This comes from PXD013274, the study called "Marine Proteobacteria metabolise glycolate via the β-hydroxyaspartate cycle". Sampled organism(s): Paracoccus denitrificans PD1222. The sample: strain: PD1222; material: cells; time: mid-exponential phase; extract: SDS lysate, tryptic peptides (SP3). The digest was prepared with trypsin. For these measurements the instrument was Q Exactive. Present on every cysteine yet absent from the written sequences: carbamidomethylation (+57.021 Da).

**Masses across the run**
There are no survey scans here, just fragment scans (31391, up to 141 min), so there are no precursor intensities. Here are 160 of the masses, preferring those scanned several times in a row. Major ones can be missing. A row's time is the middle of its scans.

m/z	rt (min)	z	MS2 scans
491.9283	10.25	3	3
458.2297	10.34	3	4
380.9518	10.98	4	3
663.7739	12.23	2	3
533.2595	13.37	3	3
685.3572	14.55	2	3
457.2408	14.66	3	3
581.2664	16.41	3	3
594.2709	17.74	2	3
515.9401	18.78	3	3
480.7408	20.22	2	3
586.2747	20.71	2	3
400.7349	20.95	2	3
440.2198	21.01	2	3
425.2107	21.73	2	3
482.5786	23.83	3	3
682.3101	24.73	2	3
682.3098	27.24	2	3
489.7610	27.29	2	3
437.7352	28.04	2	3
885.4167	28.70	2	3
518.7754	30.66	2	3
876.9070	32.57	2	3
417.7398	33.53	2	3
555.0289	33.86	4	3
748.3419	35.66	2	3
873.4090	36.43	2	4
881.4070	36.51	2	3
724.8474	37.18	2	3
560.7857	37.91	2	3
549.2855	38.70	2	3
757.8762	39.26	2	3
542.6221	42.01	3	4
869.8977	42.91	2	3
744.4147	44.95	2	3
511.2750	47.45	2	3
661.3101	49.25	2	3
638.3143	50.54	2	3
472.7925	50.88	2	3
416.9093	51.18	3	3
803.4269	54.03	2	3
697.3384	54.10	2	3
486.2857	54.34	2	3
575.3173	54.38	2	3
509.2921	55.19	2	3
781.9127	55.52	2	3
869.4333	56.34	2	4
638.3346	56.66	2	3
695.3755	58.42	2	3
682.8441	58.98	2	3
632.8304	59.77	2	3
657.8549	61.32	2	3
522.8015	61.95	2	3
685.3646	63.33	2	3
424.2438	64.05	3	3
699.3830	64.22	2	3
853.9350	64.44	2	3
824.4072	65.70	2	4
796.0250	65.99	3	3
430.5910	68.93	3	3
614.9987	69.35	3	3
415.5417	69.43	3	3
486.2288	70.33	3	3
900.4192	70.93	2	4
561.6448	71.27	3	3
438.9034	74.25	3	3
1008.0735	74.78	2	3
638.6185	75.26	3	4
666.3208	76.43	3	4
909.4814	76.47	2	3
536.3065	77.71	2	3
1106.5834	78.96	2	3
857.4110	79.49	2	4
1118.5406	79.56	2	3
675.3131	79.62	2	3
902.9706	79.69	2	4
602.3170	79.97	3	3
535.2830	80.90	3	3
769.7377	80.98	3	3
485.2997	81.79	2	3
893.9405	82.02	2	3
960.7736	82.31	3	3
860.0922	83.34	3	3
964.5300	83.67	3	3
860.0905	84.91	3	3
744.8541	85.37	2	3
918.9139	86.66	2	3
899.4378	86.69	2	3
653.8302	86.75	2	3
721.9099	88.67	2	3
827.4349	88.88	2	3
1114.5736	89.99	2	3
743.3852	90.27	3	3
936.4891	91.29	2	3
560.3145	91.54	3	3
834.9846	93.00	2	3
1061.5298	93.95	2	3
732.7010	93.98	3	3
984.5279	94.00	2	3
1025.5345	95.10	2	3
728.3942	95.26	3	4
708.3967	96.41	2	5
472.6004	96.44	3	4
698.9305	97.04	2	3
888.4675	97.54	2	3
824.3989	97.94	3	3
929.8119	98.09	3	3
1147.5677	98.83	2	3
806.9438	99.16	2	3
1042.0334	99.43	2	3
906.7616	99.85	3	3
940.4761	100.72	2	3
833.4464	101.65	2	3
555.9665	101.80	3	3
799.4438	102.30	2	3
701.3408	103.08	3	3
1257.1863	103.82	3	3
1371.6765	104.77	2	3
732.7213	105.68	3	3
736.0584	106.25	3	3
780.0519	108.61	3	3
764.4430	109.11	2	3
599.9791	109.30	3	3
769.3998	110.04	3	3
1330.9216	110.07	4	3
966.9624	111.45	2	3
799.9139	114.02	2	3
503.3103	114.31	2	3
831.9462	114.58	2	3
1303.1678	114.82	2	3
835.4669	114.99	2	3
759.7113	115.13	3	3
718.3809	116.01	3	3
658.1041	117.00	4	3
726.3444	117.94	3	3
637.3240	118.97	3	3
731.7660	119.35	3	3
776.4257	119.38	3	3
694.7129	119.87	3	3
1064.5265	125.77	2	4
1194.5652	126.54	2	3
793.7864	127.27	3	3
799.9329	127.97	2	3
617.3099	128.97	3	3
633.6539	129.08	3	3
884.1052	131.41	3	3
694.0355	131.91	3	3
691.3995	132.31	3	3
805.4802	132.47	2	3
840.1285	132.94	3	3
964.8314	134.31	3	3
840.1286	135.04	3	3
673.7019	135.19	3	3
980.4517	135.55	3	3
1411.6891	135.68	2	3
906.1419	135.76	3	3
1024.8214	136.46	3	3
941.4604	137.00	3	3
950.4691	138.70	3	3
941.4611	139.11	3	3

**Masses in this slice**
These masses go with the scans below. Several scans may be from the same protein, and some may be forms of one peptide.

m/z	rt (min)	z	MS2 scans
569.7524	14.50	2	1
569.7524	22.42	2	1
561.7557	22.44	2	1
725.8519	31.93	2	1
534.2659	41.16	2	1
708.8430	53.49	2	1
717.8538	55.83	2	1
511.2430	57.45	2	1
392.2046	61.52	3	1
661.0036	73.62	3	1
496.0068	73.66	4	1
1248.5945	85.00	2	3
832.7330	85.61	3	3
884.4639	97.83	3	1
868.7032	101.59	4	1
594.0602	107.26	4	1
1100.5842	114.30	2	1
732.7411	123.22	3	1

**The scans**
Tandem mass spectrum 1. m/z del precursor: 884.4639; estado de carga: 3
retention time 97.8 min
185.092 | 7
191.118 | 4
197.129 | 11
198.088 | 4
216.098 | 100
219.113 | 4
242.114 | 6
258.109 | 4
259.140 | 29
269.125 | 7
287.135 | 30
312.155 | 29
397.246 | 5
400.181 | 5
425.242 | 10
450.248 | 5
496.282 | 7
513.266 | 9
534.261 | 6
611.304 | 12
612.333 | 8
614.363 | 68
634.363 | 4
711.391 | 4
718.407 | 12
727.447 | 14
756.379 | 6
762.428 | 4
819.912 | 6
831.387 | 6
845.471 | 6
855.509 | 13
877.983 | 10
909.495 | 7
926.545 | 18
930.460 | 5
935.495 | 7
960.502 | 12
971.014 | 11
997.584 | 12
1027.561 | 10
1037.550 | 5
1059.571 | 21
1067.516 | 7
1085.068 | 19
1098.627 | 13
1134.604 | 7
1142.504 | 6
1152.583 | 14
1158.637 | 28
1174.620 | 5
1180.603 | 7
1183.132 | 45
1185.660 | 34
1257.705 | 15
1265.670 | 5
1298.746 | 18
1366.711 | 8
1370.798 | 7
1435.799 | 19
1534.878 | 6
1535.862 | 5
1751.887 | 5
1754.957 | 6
Plausible peptides:
  SAGAPVDLADGYVHLSTAAQLPGTLAR: firm, 99%
From: DUF952 domain-containing protein (Pden_2883, A1B623)
Peak identities: 614.36 [y6+], 727.45 [y7+], 855.51 [y8+], 926.55 [y9+], 997.58 [y10+], 1098.63 [y11+], 1185.66 [y12+], 1298.75 [y13+], 1435.80 [y14+], 718.41 [y14++], 1534.88 [y15+], 1754.96 [y17+], 877.98 [y17++], 935.50 [y18++], 971.01 [y19++], 1027.56 [y20++], 1085.07 [y21++], 1134.60 [y22++], 1183.13 [y23++], 216.10 [b3+], 287.14 [b4+], 1174.62 [y23-NH3++], 198.09 [b3-H2O+], 269.13 [b4-H2O+], 259.14 [a4+], 197.13 [internal-PV], 312.16 [internal-PVD], 425.24 [internal-PVDL], 611.30 [internal-PVDLAD]

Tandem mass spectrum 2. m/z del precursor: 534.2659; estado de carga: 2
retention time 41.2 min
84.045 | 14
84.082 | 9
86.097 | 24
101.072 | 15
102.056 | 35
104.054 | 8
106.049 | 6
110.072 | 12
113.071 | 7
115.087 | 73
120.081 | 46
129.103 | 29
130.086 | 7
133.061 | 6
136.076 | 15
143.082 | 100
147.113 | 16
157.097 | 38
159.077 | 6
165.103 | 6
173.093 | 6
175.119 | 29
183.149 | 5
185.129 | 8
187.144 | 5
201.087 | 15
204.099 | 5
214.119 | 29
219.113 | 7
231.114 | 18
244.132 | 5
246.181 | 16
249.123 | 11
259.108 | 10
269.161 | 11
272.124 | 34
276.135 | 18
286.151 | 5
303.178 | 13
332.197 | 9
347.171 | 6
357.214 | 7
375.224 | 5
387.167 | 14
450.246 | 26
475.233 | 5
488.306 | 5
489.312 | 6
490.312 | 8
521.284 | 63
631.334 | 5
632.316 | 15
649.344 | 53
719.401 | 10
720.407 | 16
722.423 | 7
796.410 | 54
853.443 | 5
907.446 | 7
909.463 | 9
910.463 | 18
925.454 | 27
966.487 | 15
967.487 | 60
Plausible peptides:
  AAEFQAFQR: firm, 99%
From: DUF952 domain-containing protein (Pden_2883, A1B623)
Peak identities: 175.12 [y1+], 303.18 [y2+], 450.25 [y3+], 521.28 [y4+], 649.34 [y5+], 796.41 [y6+], 925.45 [y7+], 143.08 [b2+], 272.12 [b3+], 286.15 [y2-NH3+], 632.32 [y5-NH3+], 907.45 [y7-H2O+], 115.09 [a2+], 244.13 [a3+], 173.09 [internal-AE-CO], 201.09 [internal-AE], 219.11 [internal-AF], 276.14 [internal-FQ], 347.17 [internal-FQA], 475.23 [internal-QAFQ], 84.05 [Imm-E-H2O], 101.07 [Imm-Q], 102.06 [Imm-E], 120.08 [Imm-F]

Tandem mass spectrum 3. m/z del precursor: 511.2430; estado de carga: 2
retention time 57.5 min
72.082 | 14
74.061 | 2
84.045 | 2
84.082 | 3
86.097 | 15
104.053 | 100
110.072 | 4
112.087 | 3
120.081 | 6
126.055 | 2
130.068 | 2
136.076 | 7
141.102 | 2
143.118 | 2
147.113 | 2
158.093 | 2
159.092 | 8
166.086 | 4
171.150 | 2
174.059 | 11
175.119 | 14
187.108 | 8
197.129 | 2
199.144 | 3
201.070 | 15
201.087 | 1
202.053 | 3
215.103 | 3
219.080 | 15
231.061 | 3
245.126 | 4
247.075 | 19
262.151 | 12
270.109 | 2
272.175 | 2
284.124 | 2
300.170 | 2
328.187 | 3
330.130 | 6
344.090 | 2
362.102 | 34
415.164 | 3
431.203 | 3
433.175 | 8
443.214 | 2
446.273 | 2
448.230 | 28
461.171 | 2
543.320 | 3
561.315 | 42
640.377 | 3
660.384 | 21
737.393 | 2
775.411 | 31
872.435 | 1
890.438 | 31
Plausible peptides:
  MDDVLWSR: firm, 99%
From: DUF952 domain-containing protein (Pden_2883, A1B623)
Peak identities: 175.12 [y1+], 262.15 [y2+], 448.23 [y3+], 561.32 [y4+], 660.38 [y5+], 775.41 [y6+], 890.44 [y7+], 247.08 [b2+], 362.10 [b3+], 461.17 [b4+], 158.09 [y1-NH3+], 245.13 [y2-NH3+], 431.20 [y3-NH3+], 872.44 [y7-H2O+], 344.09 [b3-H2O+], 219.08 [a2+], 433.18 [a4+], 187.11 [internal-DV-CO], 215.10 [internal-DV], 231.06 [internal-DD], 272.18 [internal-LW-CO], 300.17 [internal-LW], 328.19 [internal-DVL], 330.13 [internal-DDV], 443.21 [internal-DDVL], 72.08 [Imm-V], 86.10 [Imm-L/I], 104.05 [Imm-M], 112.09 [Imm-R-NH3], 159.09 [Imm-W]

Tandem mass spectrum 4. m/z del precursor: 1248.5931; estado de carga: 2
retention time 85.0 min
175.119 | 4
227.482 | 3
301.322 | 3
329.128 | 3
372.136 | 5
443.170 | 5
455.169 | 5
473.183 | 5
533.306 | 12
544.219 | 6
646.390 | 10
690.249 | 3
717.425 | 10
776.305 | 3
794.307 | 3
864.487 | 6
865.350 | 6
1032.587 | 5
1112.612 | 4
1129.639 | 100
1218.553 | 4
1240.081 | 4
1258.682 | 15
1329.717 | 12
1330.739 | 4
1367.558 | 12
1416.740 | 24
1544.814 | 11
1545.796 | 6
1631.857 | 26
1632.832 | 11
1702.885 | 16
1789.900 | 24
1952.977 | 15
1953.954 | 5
Plausible peptides:
  APCNTYSASQSAEPPAFALGSLTR: firm, 99%
From: DUF306 domain-containing protein (Pden_2839, A1B5X9)
Peak identities: 175.12 [y1+], 533.31 [y5+], 646.39 [y6+], 717.43 [y7+], 864.49 [y8+], 1032.59 [y10+], 1129.64 [y11+], 1258.68 [y12+], 1329.72 [y13+], 1416.74 [y14+], 1544.81 [y15+], 1631.86 [y16+], 1702.89 [y17+], 1789.90 [y18+], 1952.98 [y19+], 329.13 [b3+], 443.17 [b4+], 544.22 [b5+], 794.31 [b7+], 865.35 [b8+], 1367.56 [b13+], 1112.61 [y11-NH3+], 690.25 [b6-NH3+], 776.31 [b7-H2O+], 1240.08 [p-NH3++], 372.14 [internal-PCN], 473.18 [internal-PCNT]

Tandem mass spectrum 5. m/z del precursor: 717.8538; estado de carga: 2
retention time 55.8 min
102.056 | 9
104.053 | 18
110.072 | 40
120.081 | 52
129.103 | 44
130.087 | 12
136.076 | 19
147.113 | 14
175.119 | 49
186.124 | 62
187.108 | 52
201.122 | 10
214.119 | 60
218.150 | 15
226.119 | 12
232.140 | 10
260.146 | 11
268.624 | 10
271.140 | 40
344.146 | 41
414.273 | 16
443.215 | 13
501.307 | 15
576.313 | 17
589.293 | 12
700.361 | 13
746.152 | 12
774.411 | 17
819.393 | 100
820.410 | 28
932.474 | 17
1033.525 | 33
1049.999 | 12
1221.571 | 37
Plausible peptides:
  NVGMTIGADGSISGR: firm, 99%
From: DUF306 domain-containing protein (Pden_2839, A1B5X9)
Peak identities: 175.12 [y1+], 232.14 [y2+], 576.31 [y6+], 819.39 [y9+], 932.47 [y10+], 1033.53 [y11+], 1221.57 [y13+], 214.12 [b2+], 271.14 [b3+], 186.12 [a2+], 201.12 [internal-SI], 104.05 [Imm-M]

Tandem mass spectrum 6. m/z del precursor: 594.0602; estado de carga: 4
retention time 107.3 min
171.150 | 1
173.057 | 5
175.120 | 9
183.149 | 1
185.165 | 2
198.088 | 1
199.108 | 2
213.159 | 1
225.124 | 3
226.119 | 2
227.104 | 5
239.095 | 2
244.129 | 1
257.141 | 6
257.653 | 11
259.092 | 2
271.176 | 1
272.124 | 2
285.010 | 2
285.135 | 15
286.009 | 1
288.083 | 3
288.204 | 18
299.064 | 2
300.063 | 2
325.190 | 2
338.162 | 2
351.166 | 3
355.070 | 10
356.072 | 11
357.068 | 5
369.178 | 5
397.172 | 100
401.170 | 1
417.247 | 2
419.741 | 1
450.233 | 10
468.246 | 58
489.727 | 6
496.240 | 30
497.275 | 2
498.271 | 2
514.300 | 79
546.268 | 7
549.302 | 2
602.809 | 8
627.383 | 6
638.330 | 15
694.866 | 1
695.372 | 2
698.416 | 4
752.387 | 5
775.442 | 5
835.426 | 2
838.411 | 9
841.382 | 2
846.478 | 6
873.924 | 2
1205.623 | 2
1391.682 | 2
Plausible peptides:
  HFAAEDGLHLLALDGDALPELR: firm, 99%
From: DUF952 domain-containing protein (Pden_2883, A1B623)
Peak identities: 175.12 [y1+], 288.20 [y2+], 417.25 [y3+], 514.30 [y4+], 257.65 [y4++], 627.38 [y5+], 698.42 [y6+], 285.14 [b2+], 841.38 [b8+], 489.73 [b9++], 546.27 [b10++], 602.81 [b11++], 638.33 [b12++], 694.87 [b13++], 752.39 [b14++], 838.41 [b16++], 873.92 [b17++], 271.18 [y2-NH3+], 497.28 [y4-NH3+], 338.16 [b3-H2O+], 257.14 [a2+], 173.06 [internal-DG], 199.11 [internal-PE-CO], 227.10 [internal-PE], 272.12 [internal-AAE], 288.08 [internal-DGD], 401.17 [internal-LDGD], 695.37 [b13++ 13C]

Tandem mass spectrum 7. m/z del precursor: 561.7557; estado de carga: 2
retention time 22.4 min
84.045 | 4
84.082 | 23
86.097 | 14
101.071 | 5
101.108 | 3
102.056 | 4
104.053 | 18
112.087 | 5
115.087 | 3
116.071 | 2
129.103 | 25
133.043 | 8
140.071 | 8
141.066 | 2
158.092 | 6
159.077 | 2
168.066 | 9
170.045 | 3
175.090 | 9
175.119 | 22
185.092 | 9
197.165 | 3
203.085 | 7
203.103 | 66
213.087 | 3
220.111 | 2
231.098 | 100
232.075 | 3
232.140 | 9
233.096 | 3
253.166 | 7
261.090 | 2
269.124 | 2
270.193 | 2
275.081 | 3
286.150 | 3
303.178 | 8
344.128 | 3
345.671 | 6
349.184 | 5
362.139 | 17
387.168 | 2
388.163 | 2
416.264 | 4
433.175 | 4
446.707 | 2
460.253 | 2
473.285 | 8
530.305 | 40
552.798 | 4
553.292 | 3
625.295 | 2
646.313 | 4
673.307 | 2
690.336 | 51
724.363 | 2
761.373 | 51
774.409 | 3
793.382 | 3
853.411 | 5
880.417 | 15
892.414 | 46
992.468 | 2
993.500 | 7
Plausible peptides:
  TEMACGGLAGR: firm, 99%
From: DUF306 domain-containing protein (Pden_2839, A1B5X9)
Peak identities: 175.12 [y1+], 232.14 [y2+], 303.18 [y3+], 416.26 [y4+], 473.29 [y5+], 530.31 [y6+], 690.34 [y7+], 345.67 [y7++], 761.37 [y8+], 892.41 [y9+], 446.71 [y9++], 231.10 [b2+], 362.14 [b3+], 433.18 [b4+], 158.09 [y1-NH3+], 286.15 [y3-NH3+], 673.31 [y7-NH3+], 213.09 [b2-H2O+], 344.13 [b3-H2O+], 203.10 [a2+], 175.09 [internal-MA-CO], 203.09 [internal-MA], 232.08 [internal-AC], 233.10 [internal-EM-CO], 261.09 [internal-EM], 275.08 [internal-CGG], 388.16 [internal-CGGL], 84.05 [Imm-E-H2O], 86.10 [Imm-L/I], 102.06 [Imm-E], 104.05 [Imm-M], 112.09 [Imm-R-NH3], 133.04 [Imm-C(cam)]
Likely interfering peptide: IREVFESSR (2+, m/z 561.80): 270.19 [b2+], 349.18 [y3+], 625.30 [y5+], 724.36 [y6+], 853.41 [y7+]

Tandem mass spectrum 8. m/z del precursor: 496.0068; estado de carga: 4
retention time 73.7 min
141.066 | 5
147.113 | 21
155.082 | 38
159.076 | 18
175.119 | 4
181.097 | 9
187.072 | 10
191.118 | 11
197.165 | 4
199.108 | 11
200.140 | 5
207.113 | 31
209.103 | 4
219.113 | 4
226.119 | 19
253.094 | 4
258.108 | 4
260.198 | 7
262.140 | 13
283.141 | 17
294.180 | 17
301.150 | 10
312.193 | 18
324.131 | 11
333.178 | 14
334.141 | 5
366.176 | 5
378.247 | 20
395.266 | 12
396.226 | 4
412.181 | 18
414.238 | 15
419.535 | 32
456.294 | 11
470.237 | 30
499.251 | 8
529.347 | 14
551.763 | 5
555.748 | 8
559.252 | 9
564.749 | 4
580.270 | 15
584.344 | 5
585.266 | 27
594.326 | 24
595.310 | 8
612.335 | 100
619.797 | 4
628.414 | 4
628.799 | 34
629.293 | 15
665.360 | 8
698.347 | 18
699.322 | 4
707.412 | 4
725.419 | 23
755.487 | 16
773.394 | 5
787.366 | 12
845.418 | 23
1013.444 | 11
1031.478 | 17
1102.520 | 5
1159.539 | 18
Plausible peptides:
  DGKPTLIPGAGEFLDHADK: firm, 99%
From: 5'-nucleotidase, lipoprotein e(P4) family (Pden_2771, A1B5R1)
Peak identities: 147.11 [y1+], 262.14 [y2+], 333.18 [y3+], 470.24 [y4+], 585.27 [y5+], 698.35 [y6+], 845.42 [y7+], 1031.48 [y9+], 1102.52 [y10+], 551.76 [y10++], 1159.54 [y11+], 580.27 [y11++], 628.80 [y12++], 419.54 [y12+++], 301.15 [b3+], 499.25 [b5+], 612.34 [b6+], 725.42 [b7+], 619.80 [y12-H2O++], 283.14 [b3-H2O+], 594.33 [b6-H2O+], 595.31 [b6-NH3+], 707.41 [b7-H2O+], 584.34 [a6+], 155.08 [internal-PG], 159.08 [internal-GE-CO], 181.10 [internal-PT-H2O], 187.07 [internal-GE], 199.11 [internal-PT], 209.10 [internal-HA], 226.12 [internal-PGA], 253.09 [internal-DH], 258.11 [internal-AGE], 294.18 [internal-PTL-H2O], 312.19 [internal-PTL], 324.13 [internal-DHA], 334.14 [internal-GEF], 366.18 [internal-LDH], 412.18 [internal-PGAGE], 559.25 [internal-PGAGEF]

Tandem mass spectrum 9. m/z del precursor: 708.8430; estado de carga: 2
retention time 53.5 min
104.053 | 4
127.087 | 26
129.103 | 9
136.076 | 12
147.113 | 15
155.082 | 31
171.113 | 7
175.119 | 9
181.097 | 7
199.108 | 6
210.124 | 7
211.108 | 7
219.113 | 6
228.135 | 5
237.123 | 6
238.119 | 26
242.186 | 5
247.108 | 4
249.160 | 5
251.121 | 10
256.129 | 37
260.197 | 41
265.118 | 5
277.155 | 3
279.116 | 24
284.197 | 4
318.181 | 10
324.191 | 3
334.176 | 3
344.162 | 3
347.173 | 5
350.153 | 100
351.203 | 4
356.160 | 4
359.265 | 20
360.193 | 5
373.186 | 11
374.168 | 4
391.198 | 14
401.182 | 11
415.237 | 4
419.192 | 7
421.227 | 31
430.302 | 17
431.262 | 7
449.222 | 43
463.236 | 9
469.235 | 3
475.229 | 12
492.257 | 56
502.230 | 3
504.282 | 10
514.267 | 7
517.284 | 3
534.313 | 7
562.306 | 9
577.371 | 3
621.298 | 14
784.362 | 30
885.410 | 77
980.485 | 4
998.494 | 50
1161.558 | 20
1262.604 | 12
Plausible peptides:
  GPTYLTYEPGYR: firm, 99%
From: DUF306 domain-containing protein (Pden_2839, A1B5X9)
Peak identities: 175.12 [y1+], 492.26 [y4+], 621.30 [y5+], 784.36 [y6+], 885.41 [y7+], 998.49 [y8+], 1161.56 [y9+], 1262.60 [y10+], 155.08 [b2+], 256.13 [b3+], 419.19 [b4+], 475.23 [y4-NH3+], 980.49 [y8-H2O+], 238.12 [b3-H2O+], 401.18 [b4-H2O+], 514.27 [b5-H2O+], 127.09 [a2+], 228.14 [a3+], 391.20 [a4+], 171.11 [internal-PT-CO], 181.10 [internal-PT-H2O], 199.11 [internal-PT], 237.12 [internal-TY-CO], 247.11 [internal-TY-H2O], 249.16 [internal-YL-CO], 265.12 [internal-TY], 277.16 [internal-YL], 136.08 [Imm-Y]

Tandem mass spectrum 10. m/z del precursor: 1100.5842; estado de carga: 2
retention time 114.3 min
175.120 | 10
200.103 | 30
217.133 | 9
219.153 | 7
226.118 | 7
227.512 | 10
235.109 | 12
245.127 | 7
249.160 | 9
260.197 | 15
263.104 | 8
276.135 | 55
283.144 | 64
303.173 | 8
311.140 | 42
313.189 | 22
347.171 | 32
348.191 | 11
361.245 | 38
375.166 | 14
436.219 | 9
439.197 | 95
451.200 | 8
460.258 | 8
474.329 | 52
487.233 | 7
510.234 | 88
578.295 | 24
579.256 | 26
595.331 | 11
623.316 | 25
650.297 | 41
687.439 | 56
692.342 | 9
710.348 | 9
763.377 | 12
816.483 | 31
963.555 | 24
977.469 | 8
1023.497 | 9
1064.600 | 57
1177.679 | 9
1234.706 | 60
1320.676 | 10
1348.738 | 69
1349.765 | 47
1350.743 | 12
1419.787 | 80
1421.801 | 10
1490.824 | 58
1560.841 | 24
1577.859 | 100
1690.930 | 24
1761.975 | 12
Plausible peptides:
  YFQALSAANGITFEGGVLTIK: firm, 99%
From: DUF306 domain-containing protein (Pden_2839, A1B5X9)
Peak identities: 260.20 [y2+], 361.25 [y3+], 474.33 [y4+], 687.44 [y7+], 816.48 [y8+], 963.56 [y9+], 1064.60 [y10+], 1177.68 [y11+], 1234.71 [y12+], 1348.74 [y13+], 1419.79 [y14+], 1490.82 [y15+], 1577.86 [y16+], 1690.93 [y17+], 1761.98 [y18+], 311.14 [b2+], 439.20 [b3+], 510.23 [b4+], 623.32 [b5+], 710.35 [b6+], 1023.50 [b10+], 1560.84 [y16-NH3+], 692.34 [b6-H2O+], 763.38 [b7-H2O+], 283.14 [a2+], 200.10 [internal-QA], 276.14 [internal-FQ], 313.19 [internal-QAL], 347.17 [internal-FQA], 460.26 [internal-FQAL]

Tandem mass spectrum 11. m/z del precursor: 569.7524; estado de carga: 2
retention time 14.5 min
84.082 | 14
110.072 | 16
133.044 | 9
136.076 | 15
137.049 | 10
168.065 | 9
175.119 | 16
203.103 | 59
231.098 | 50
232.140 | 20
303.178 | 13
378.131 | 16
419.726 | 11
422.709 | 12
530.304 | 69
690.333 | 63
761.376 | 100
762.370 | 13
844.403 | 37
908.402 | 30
Relative to scan 7, the neutral mass is about 15.99 Da heavier. The peaks in common include scan 7's b2+, y1+, y2+, y3+, y6+, y7+ and y8+. Moved by the same mass: that scan's b3+ to 378.13, y9+ to 908.40.
Plausible peptides:
  TEM[Oxidation]ACGGLAGR: firm, 99%
From: DUF306 domain-containing protein (Pden_2839, A1B5X9)
Peak identities: 175.12 [y1+], 232.14 [y2+], 303.18 [y3+], 530.30 [y6+], 690.33 [y7+], 761.38 [y8+], 908.40 [y9+], 231.10 [b2+], 378.13 [b3+], 844.40 [y9-CH4SO+], 203.10 [a2+], 133.04 [Imm-C(cam)]

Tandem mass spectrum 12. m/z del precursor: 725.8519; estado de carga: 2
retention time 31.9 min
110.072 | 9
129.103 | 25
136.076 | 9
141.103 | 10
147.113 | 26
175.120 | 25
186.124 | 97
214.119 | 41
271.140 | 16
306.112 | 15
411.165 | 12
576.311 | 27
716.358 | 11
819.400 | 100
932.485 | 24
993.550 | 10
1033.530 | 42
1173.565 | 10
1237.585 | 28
Compared with scan 5, the neutral mass is about 16.00 Da heavier. Shared peaks include scan 5's b2+, b3+, y1+, y6+, y9+, y10+ and y11+. Moved by the same mass: scan 5's y13+ to 1237.59.
Plausible peptides:
  NVGM[Oxidation]TIGADGSISGR: firm, 99%
From: DUF306 domain-containing protein (Pden_2839, A1B5X9)
Peak identities: 175.12 [y1+], 576.31 [y6+], 819.40 [y9+], 932.49 [y10+], 1033.53 [y11+], 1237.59 [y13+], 214.12 [b2+], 271.14 [b3+], 186.12 [a2+], 306.11 [internal-GM[Oxidation]T]

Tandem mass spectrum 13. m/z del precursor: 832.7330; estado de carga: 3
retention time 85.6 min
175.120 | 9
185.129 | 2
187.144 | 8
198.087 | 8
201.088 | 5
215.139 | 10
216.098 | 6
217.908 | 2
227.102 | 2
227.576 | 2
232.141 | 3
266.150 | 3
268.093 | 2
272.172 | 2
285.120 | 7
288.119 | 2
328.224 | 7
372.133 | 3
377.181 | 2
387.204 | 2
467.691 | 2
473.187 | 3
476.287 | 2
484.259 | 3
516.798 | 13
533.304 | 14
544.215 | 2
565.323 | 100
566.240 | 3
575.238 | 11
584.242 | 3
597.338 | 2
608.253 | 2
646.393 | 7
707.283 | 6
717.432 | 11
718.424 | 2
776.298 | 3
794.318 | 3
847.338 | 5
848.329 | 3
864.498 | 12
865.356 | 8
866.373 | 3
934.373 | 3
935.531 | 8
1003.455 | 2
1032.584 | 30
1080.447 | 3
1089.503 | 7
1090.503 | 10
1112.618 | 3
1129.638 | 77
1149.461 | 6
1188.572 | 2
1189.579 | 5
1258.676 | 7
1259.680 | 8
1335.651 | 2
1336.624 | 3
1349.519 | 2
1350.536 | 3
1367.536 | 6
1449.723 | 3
Same neutral mass as scan 4, in a different charge state. Recurring here: that scan's y1+, y5+, y6+, y7+, y8+, y10+, y11+ and y12+.
Plausible peptides:
  APCNTYSASQSAEPPAFALGSLTR: firm, 99%
From: DUF306 domain-containing protein (Pden_2839, A1B5X9)
Peak identities: 175.12 [y1+], 476.29 [y4+], 533.30 [y5+], 646.39 [y6+], 717.43 [y7+], 864.50 [y8+], 935.53 [y9+], 1032.58 [y10+], 516.80 [y10++], 1129.64 [y11+], 565.32 [y11++], 1258.68 [y12+], 544.22 [b5+], 707.28 [b6+], 794.32 [b7+], 865.36 [b8+], 1080.45 [b10+], 1367.54 [b13+], 1112.62 [y11-NH3+], 776.30 [b7-H2O+], 847.34 [b8-H2O+], 848.33 [b8-NH3+], 934.37 [b9-H2O+], 1149.46 [b11-H2O+], 1350.54 [b13-NH3+], 185.13 [internal-AL], 187.14 [internal-LT-CO], 198.09 [internal-NT-H2O], 201.09 [internal-AE], 215.14 [internal-LT], 216.10 [internal-NT], 227.10 [internal-EP], 266.15 [internal-PPA], 288.12 [internal-SAE], 372.13 [internal-PCN], 387.20 [internal-PAFA], 484.26 [internal-PPAFA], 597.34 [internal-PPAFAL], 1259.68 [y12+ 13C]

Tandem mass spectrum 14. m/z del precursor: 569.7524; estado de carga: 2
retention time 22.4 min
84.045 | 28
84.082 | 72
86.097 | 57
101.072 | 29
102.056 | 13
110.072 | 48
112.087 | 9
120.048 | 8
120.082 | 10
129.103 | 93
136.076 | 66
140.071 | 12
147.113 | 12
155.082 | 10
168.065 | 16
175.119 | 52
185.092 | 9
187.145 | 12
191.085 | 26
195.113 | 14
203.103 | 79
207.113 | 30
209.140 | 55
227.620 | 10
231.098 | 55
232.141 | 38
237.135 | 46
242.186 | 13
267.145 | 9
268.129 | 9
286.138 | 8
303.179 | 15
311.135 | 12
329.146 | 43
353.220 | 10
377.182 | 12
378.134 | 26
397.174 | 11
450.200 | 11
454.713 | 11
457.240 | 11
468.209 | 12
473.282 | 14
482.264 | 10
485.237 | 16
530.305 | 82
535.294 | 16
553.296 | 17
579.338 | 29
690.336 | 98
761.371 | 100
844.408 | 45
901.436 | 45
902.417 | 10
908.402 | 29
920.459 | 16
Same precursor as scan 11, but 8 min later. Recurring here: scan 11's b3+, y1+, y2+, y3+, y6+, y7+, y8+ and y9+.
Plausible peptides:
  TEM[Oxidation]ACGGLAGR: firm, 99%
From: DUF306 domain-containing protein (Pden_2839, A1B5X9)
Peak identities: 175.12 [y1+], 232.14 [y2+], 303.18 [y3+], 473.28 [y5+], 530.31 [y6+], 690.34 [y7+], 761.37 [y8+], 908.40 [y9+], 454.71 [y9++], 231.10 [b2+], 378.13 [b3+], 844.41 [y9-CH4SO+], 203.10 [a2+], 84.05 [Imm-E-H2O], 86.10 [Imm-L/I], 102.06 [Imm-E], 112.09 [Imm-R-NH3]

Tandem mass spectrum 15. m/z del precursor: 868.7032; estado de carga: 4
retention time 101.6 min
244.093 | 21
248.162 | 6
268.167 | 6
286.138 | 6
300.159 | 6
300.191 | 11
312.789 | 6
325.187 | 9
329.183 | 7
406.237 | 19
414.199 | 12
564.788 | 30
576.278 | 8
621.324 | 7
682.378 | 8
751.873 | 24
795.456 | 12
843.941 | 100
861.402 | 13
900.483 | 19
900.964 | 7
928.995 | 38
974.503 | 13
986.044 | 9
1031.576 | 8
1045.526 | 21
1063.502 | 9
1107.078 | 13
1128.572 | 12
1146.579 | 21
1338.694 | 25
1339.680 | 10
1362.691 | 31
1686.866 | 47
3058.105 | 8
Plausible peptides:
  FGENKPSTIATLNELGLPQVSEDHVLLYGTTK: firm, 99%
From: 5'-nucleotidase, lipoprotein e(P4) family (Pden_2771, A1B5R1)
Peak identities: 248.16 [y2+], 406.24 [y4+], 682.38 [y6+], 795.46 [y7+], 1031.58 [y9+], 1362.69 [y12+], 1686.87 [y15+], 843.94 [y15++], 900.48 [y16++], 929.00 [y17++], 1107.08 [y20++], 576.28 [b5+], 861.40 [b8+], 974.50 [b9+], 1045.53 [b10+], 1146.58 [b11+], 751.87 [b14++], 1128.57 [b11-H2O+], 564.79 [b11-H2O++], 621.32 [b12-H2O++], 244.09 [internal-EN], 268.17 [internal-GLP], 286.14 [internal-PST], 325.19 [internal-PQV], 329.18 [internal-TLN], 414.20 [internal-NELG]

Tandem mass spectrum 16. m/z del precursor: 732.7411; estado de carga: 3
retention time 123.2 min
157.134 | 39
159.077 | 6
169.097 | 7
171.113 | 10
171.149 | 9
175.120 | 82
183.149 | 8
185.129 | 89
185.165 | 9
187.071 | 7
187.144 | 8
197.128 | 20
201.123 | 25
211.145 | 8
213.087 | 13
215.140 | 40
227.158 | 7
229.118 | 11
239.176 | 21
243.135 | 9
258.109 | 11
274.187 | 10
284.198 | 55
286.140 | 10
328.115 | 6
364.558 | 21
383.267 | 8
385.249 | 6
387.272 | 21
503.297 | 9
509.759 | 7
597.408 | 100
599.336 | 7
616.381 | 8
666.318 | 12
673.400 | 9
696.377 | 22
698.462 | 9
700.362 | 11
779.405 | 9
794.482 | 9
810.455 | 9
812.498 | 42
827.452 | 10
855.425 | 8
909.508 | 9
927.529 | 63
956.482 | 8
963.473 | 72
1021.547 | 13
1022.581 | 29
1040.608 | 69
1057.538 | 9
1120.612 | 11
Plausible peptides:
  LAVVTDLDETVIDNTPLLVR: firm, 99%
From: 5'-nucleotidase, lipoprotein e(P4) family (Pden_2771, A1B5R1)
Peak identities: 175.12 [y1+], 274.19 [y2+], 387.27 [y3+], 597.41 [y5+], 698.46 [y6+], 812.50 [y7+], 927.53 [y8+], 1040.61 [y9+], 185.13 [b2+], 284.20 [b3+], 383.27 [b4+], 599.34 [b6+], 827.45 [b8+], 956.48 [b9+], 1057.54 [b10+], 794.48 [y7-H2O+], 909.51 [y8-H2O+], 157.13 [a2+], 171.11 [internal-AV], 183.15 [internal-PL-CO], 201.12 [internal-VT], 211.15 [internal-PL], 229.12 [internal-DL]

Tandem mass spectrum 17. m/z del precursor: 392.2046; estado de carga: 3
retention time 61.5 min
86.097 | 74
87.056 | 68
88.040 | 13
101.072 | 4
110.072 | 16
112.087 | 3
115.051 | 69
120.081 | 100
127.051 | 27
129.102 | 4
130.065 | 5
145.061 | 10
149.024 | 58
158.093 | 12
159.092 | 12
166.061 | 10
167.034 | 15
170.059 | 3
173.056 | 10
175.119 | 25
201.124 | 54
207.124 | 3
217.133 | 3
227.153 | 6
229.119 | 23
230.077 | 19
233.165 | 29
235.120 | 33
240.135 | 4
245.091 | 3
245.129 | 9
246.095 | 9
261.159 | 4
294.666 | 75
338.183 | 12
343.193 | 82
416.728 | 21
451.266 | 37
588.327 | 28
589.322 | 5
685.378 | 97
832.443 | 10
Plausible peptides:
  GGDLFPHLYR: firm, 99%
From: DUF952 domain-containing protein (Pden_2883, A1B623)
Peak identities: 175.12 [y1+], 338.18 [y2+], 451.27 [y3+], 588.33 [y4+], 294.67 [y4++], 685.38 [y5+], 343.19 [y5++], 832.44 [y6+], 416.73 [y6++], 115.05 [b2+], 230.08 [b3+], 158.09 [y1-NH3+], 87.06 [a2+], 145.06 [internal-GD-CO], 173.06 [internal-GD], 201.12 [internal-DL-CO], 207.12 [internal-PH-CO], 217.13 [internal-FP-CO], 229.12 [internal-DL], 233.17 [internal-LF-CO], 235.12 [internal-PH], 245.13 [internal-FP], 261.16 [internal-LF], 86.10 [Imm-L/I], 88.04 [Imm-D], 110.07 [Imm-H], 112.09 [Imm-R-NH3], 120.08 [Imm-F]

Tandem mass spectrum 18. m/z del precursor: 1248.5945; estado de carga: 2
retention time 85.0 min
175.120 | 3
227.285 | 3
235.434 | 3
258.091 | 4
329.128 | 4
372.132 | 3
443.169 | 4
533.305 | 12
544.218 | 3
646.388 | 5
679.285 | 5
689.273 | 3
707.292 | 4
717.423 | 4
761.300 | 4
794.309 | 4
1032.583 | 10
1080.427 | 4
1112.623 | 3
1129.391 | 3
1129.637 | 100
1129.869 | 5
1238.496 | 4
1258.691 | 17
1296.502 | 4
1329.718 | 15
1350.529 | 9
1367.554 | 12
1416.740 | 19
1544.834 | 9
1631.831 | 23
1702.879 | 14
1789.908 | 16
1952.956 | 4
Same neutral mass as scan 13, in a different charge state. Recurring here: scan 13's b13+, y1+, y5+, y6+, y7+, y10+, y11+ and y12+.
Plausible peptides:
  APCNTYSASQSAEPPAFALGSLTR: firm, 99%
From: DUF306 domain-containing protein (Pden_2839, A1B5X9)
Peak identities: 175.12 [y1+], 533.31 [y5+], 646.39 [y6+], 717.42 [y7+], 1032.58 [y10+], 1129.64 [y11+], 1258.69 [y12+], 1329.72 [y13+], 1416.74 [y14+], 1544.83 [y15+], 1631.83 [y16+], 1702.88 [y17+], 1789.91 [y18+], 1952.96 [y19+], 329.13 [b3+], 443.17 [b4+], 544.22 [b5+], 707.29 [b6+], 794.31 [b7+], 1080.43 [b10+], 1238.50 [b12+], 1367.55 [b13+], 1112.62 [y11-NH3+], 689.27 [b6-H2O+], 1350.53 [b13-NH3+], 679.29 [a6+], 258.09 [internal-PC], 372.13 [internal-PCN]

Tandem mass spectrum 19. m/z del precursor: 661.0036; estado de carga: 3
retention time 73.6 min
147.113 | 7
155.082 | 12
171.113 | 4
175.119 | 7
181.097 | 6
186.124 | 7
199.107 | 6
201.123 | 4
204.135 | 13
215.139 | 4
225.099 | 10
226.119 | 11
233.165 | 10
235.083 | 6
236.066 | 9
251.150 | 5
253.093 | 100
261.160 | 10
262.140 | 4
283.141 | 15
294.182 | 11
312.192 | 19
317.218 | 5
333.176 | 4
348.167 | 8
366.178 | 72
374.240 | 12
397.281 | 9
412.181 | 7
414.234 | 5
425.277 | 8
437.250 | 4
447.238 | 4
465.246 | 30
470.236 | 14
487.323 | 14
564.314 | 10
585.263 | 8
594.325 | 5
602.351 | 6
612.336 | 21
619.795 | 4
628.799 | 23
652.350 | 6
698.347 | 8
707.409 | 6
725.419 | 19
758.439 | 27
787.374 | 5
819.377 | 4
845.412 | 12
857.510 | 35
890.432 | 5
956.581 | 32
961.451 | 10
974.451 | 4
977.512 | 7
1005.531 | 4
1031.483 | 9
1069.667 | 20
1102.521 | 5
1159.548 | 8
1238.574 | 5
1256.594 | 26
The same neutral mass as scan 8, at another charge and at about the same time. Recurring here: that scan's y4+, y5+, y6+, y7+, y9+, y10+, y11+ and y12++.
Plausible peptides:
  DGKPTLIPGAGEFLDHADK: firm, 99%
From: 5'-nucleotidase, lipoprotein e(P4) family (Pden_2771, A1B5R1)
Peak identities: 147.11 [y1+], 262.14 [y2+], 333.18 [y3+], 470.24 [y4+], 585.26 [y5+], 698.35 [y6+], 845.41 [y7+], 974.45 [y8+], 1031.48 [y9+], 1102.52 [y10+], 1159.55 [y11+], 1256.59 [y12+], 628.80 [y12++], 612.34 [b6+], 725.42 [b7+], 1238.57 [y12-H2O+], 619.80 [y12-H2O++], 283.14 [b3-H2O+], 594.33 [b6-H2O+], 707.41 [b7-H2O+], 226.12 [internal-PGA], 294.18 [internal-PTL-H2O], 312.19 [internal-PTL], 366.18 [internal-LDH], 412.18 [internal-PGAGE], 425.28 [internal-PTLI]

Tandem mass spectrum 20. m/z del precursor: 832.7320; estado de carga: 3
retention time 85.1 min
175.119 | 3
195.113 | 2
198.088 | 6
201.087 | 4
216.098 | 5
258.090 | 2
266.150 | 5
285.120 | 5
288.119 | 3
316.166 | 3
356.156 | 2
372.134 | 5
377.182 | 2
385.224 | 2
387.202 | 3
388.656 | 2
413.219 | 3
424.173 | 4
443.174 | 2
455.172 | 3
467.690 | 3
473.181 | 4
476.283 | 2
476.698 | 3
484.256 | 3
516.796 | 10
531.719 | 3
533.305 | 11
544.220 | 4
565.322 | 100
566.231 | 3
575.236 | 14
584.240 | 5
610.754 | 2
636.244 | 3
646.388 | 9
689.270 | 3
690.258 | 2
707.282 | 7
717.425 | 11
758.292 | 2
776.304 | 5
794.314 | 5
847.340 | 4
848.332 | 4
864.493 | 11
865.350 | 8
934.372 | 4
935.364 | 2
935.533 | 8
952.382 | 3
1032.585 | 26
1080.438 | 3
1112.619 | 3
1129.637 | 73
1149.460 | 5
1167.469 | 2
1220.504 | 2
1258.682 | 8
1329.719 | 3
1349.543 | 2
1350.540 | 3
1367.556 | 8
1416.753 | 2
The same neutral mass as scan 18, in a different charge state and at about the same time. The peaks in common include that scan's y5+, y6+, y7+, y10+, y11+, y12+, y13+ and y14+.
Plausible peptides:
  APCNTYSASQSAEPPAFALGSLTR: firm, 98%
From: DUF306 domain-containing protein (Pden_2839, A1B5X9)
Peak identities: 175.12 [y1+], 476.28 [y4+], 533.31 [y5+], 646.39 [y6+], 717.43 [y7+], 864.49 [y8+], 935.53 [y9+], 1032.59 [y10+], 516.80 [y10++], 1129.64 [y11+], 565.32 [y11++], 1258.68 [y12+], 1329.72 [y13+], 1416.75 [y14+], 443.17 [b4+], 544.22 [b5+], 707.28 [b6+], 794.31 [b7+], 865.35 [b8+], 952.38 [b9+], 1080.44 [b10+], 1167.47 [b11+], 1367.56 [b13+], 1112.62 [y11-NH3+], 689.27 [b6-H2O+], 690.26 [b6-NH3+], 776.30 [b7-H2O+], 847.34 [b8-H2O+], 848.33 [b8-NH3+], 934.37 [b9-H2O+], 935.36 [b9-NH3+], 1149.46 [b11-H2O+], 1220.50 [b12-H2O+], 1349.54 [b13-H2O+], 1350.54 [b13-NH3+], 195.11 [internal-PP], 198.09 [internal-NT-H2O], 201.09 [internal-AE], 216.10 [internal-NT], 258.09 [internal-PC], 266.15 [internal-PPA], 288.12 [internal-SAE], 316.17 [internal-PAF], 372.13 [internal-PCN], 387.20 [internal-PAFA], 413.22 [internal-PPAF], 473.18 [internal-PCNT], 484.26 [internal-PPAFA], 636.24 [internal-PCNTY]

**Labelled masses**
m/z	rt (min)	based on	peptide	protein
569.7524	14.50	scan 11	TEM[Oxidation]ACGGLAGR	DUF306 domain-containing protein (A1B5X9)
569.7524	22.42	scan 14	TEM[Oxidation]ACGGLAGR	DUF306 domain-containing protein (A1B5X9)
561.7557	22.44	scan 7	TEMACGGLAGR	DUF306 domain-containing protein (A1B5X9)
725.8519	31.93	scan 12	NVGM[Oxidation]TIGADGSISGR	DUF306 domain-containing protein (A1B5X9)
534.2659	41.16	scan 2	AAEFQAFQR	DUF952 domain-containing protein (A1B623)
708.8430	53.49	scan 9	GPTYLTYEPGYR	DUF306 domain-containing protein (A1B5X9)
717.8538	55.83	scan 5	NVGMTIGADGSISGR	DUF306 domain-containing protein (A1B5X9)
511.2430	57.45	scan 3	MDDVLWSR	DUF952 domain-containing protein (A1B623)
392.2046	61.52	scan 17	GGDLFPHLYR	DUF952 domain-containing protein (A1B623)
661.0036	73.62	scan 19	DGKPTLIPGAGEFLDHADK	5'-nucleotidase, lipoprotein e(P4) family (A1B5R1)
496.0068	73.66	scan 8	DGKPTLIPGAGEFLDHADK	5'-nucleotidase, lipoprotein e(P4) family (A1B5R1)
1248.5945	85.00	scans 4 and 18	APCNTYSASQSAEPPAFALGSLTR	DUF306 domain-containing protein (A1B5X9)
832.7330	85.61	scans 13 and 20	APCNTYSASQSAEPPAFALGSLTR	DUF306 domain-containing protein (A1B5X9)
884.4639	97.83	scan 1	SAGAPVDLADGYVHLSTAAQLPGTLAR	DUF952 domain-containing protein (A1B623)
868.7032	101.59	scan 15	FGENKPSTIATLNELGLPQVSEDHVLLYGTTK	5'-nucleotidase, lipoprotein e(P4) family (A1B5R1)
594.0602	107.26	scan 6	HFAAEDGLHLLALDGDALPELR	DUF952 domain-containing protein (A1B623)
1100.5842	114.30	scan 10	YFQALSAANGITFEGGVLTIK	DUF306 domain-containing protein (A1B5X9)
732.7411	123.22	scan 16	LAVVTDLDETVIDNTPLLVR	5'-nucleotidase, lipoprotein e(P4) family (A1B5R1)

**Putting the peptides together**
- Scans 1, 2, 3, 6 and 17: 5 peptides of DUF952 domain-containing protein (Pden_2883, A1B623). These scans cover residues 23-31, 35-83, 89-98 and 102-109 of its 124 residues.
- Scans 4, 5, 7, 9, 10, 11, 12, 13, 14, 18 and 20: 5 peptides of DUF306 domain-containing protein (Pden_2839, A1B5X9). These scans cover residues 51-100 and 105-137 of its 139 residues.
- Scans 8, 15, 16 and 19: 3 peptides of 5'-nucleotidase, lipoprotein e(P4) family (Pden_2771, A1B5R1). These scans cover residues 81-100, 120-138 and 150-181 of its 258 residues.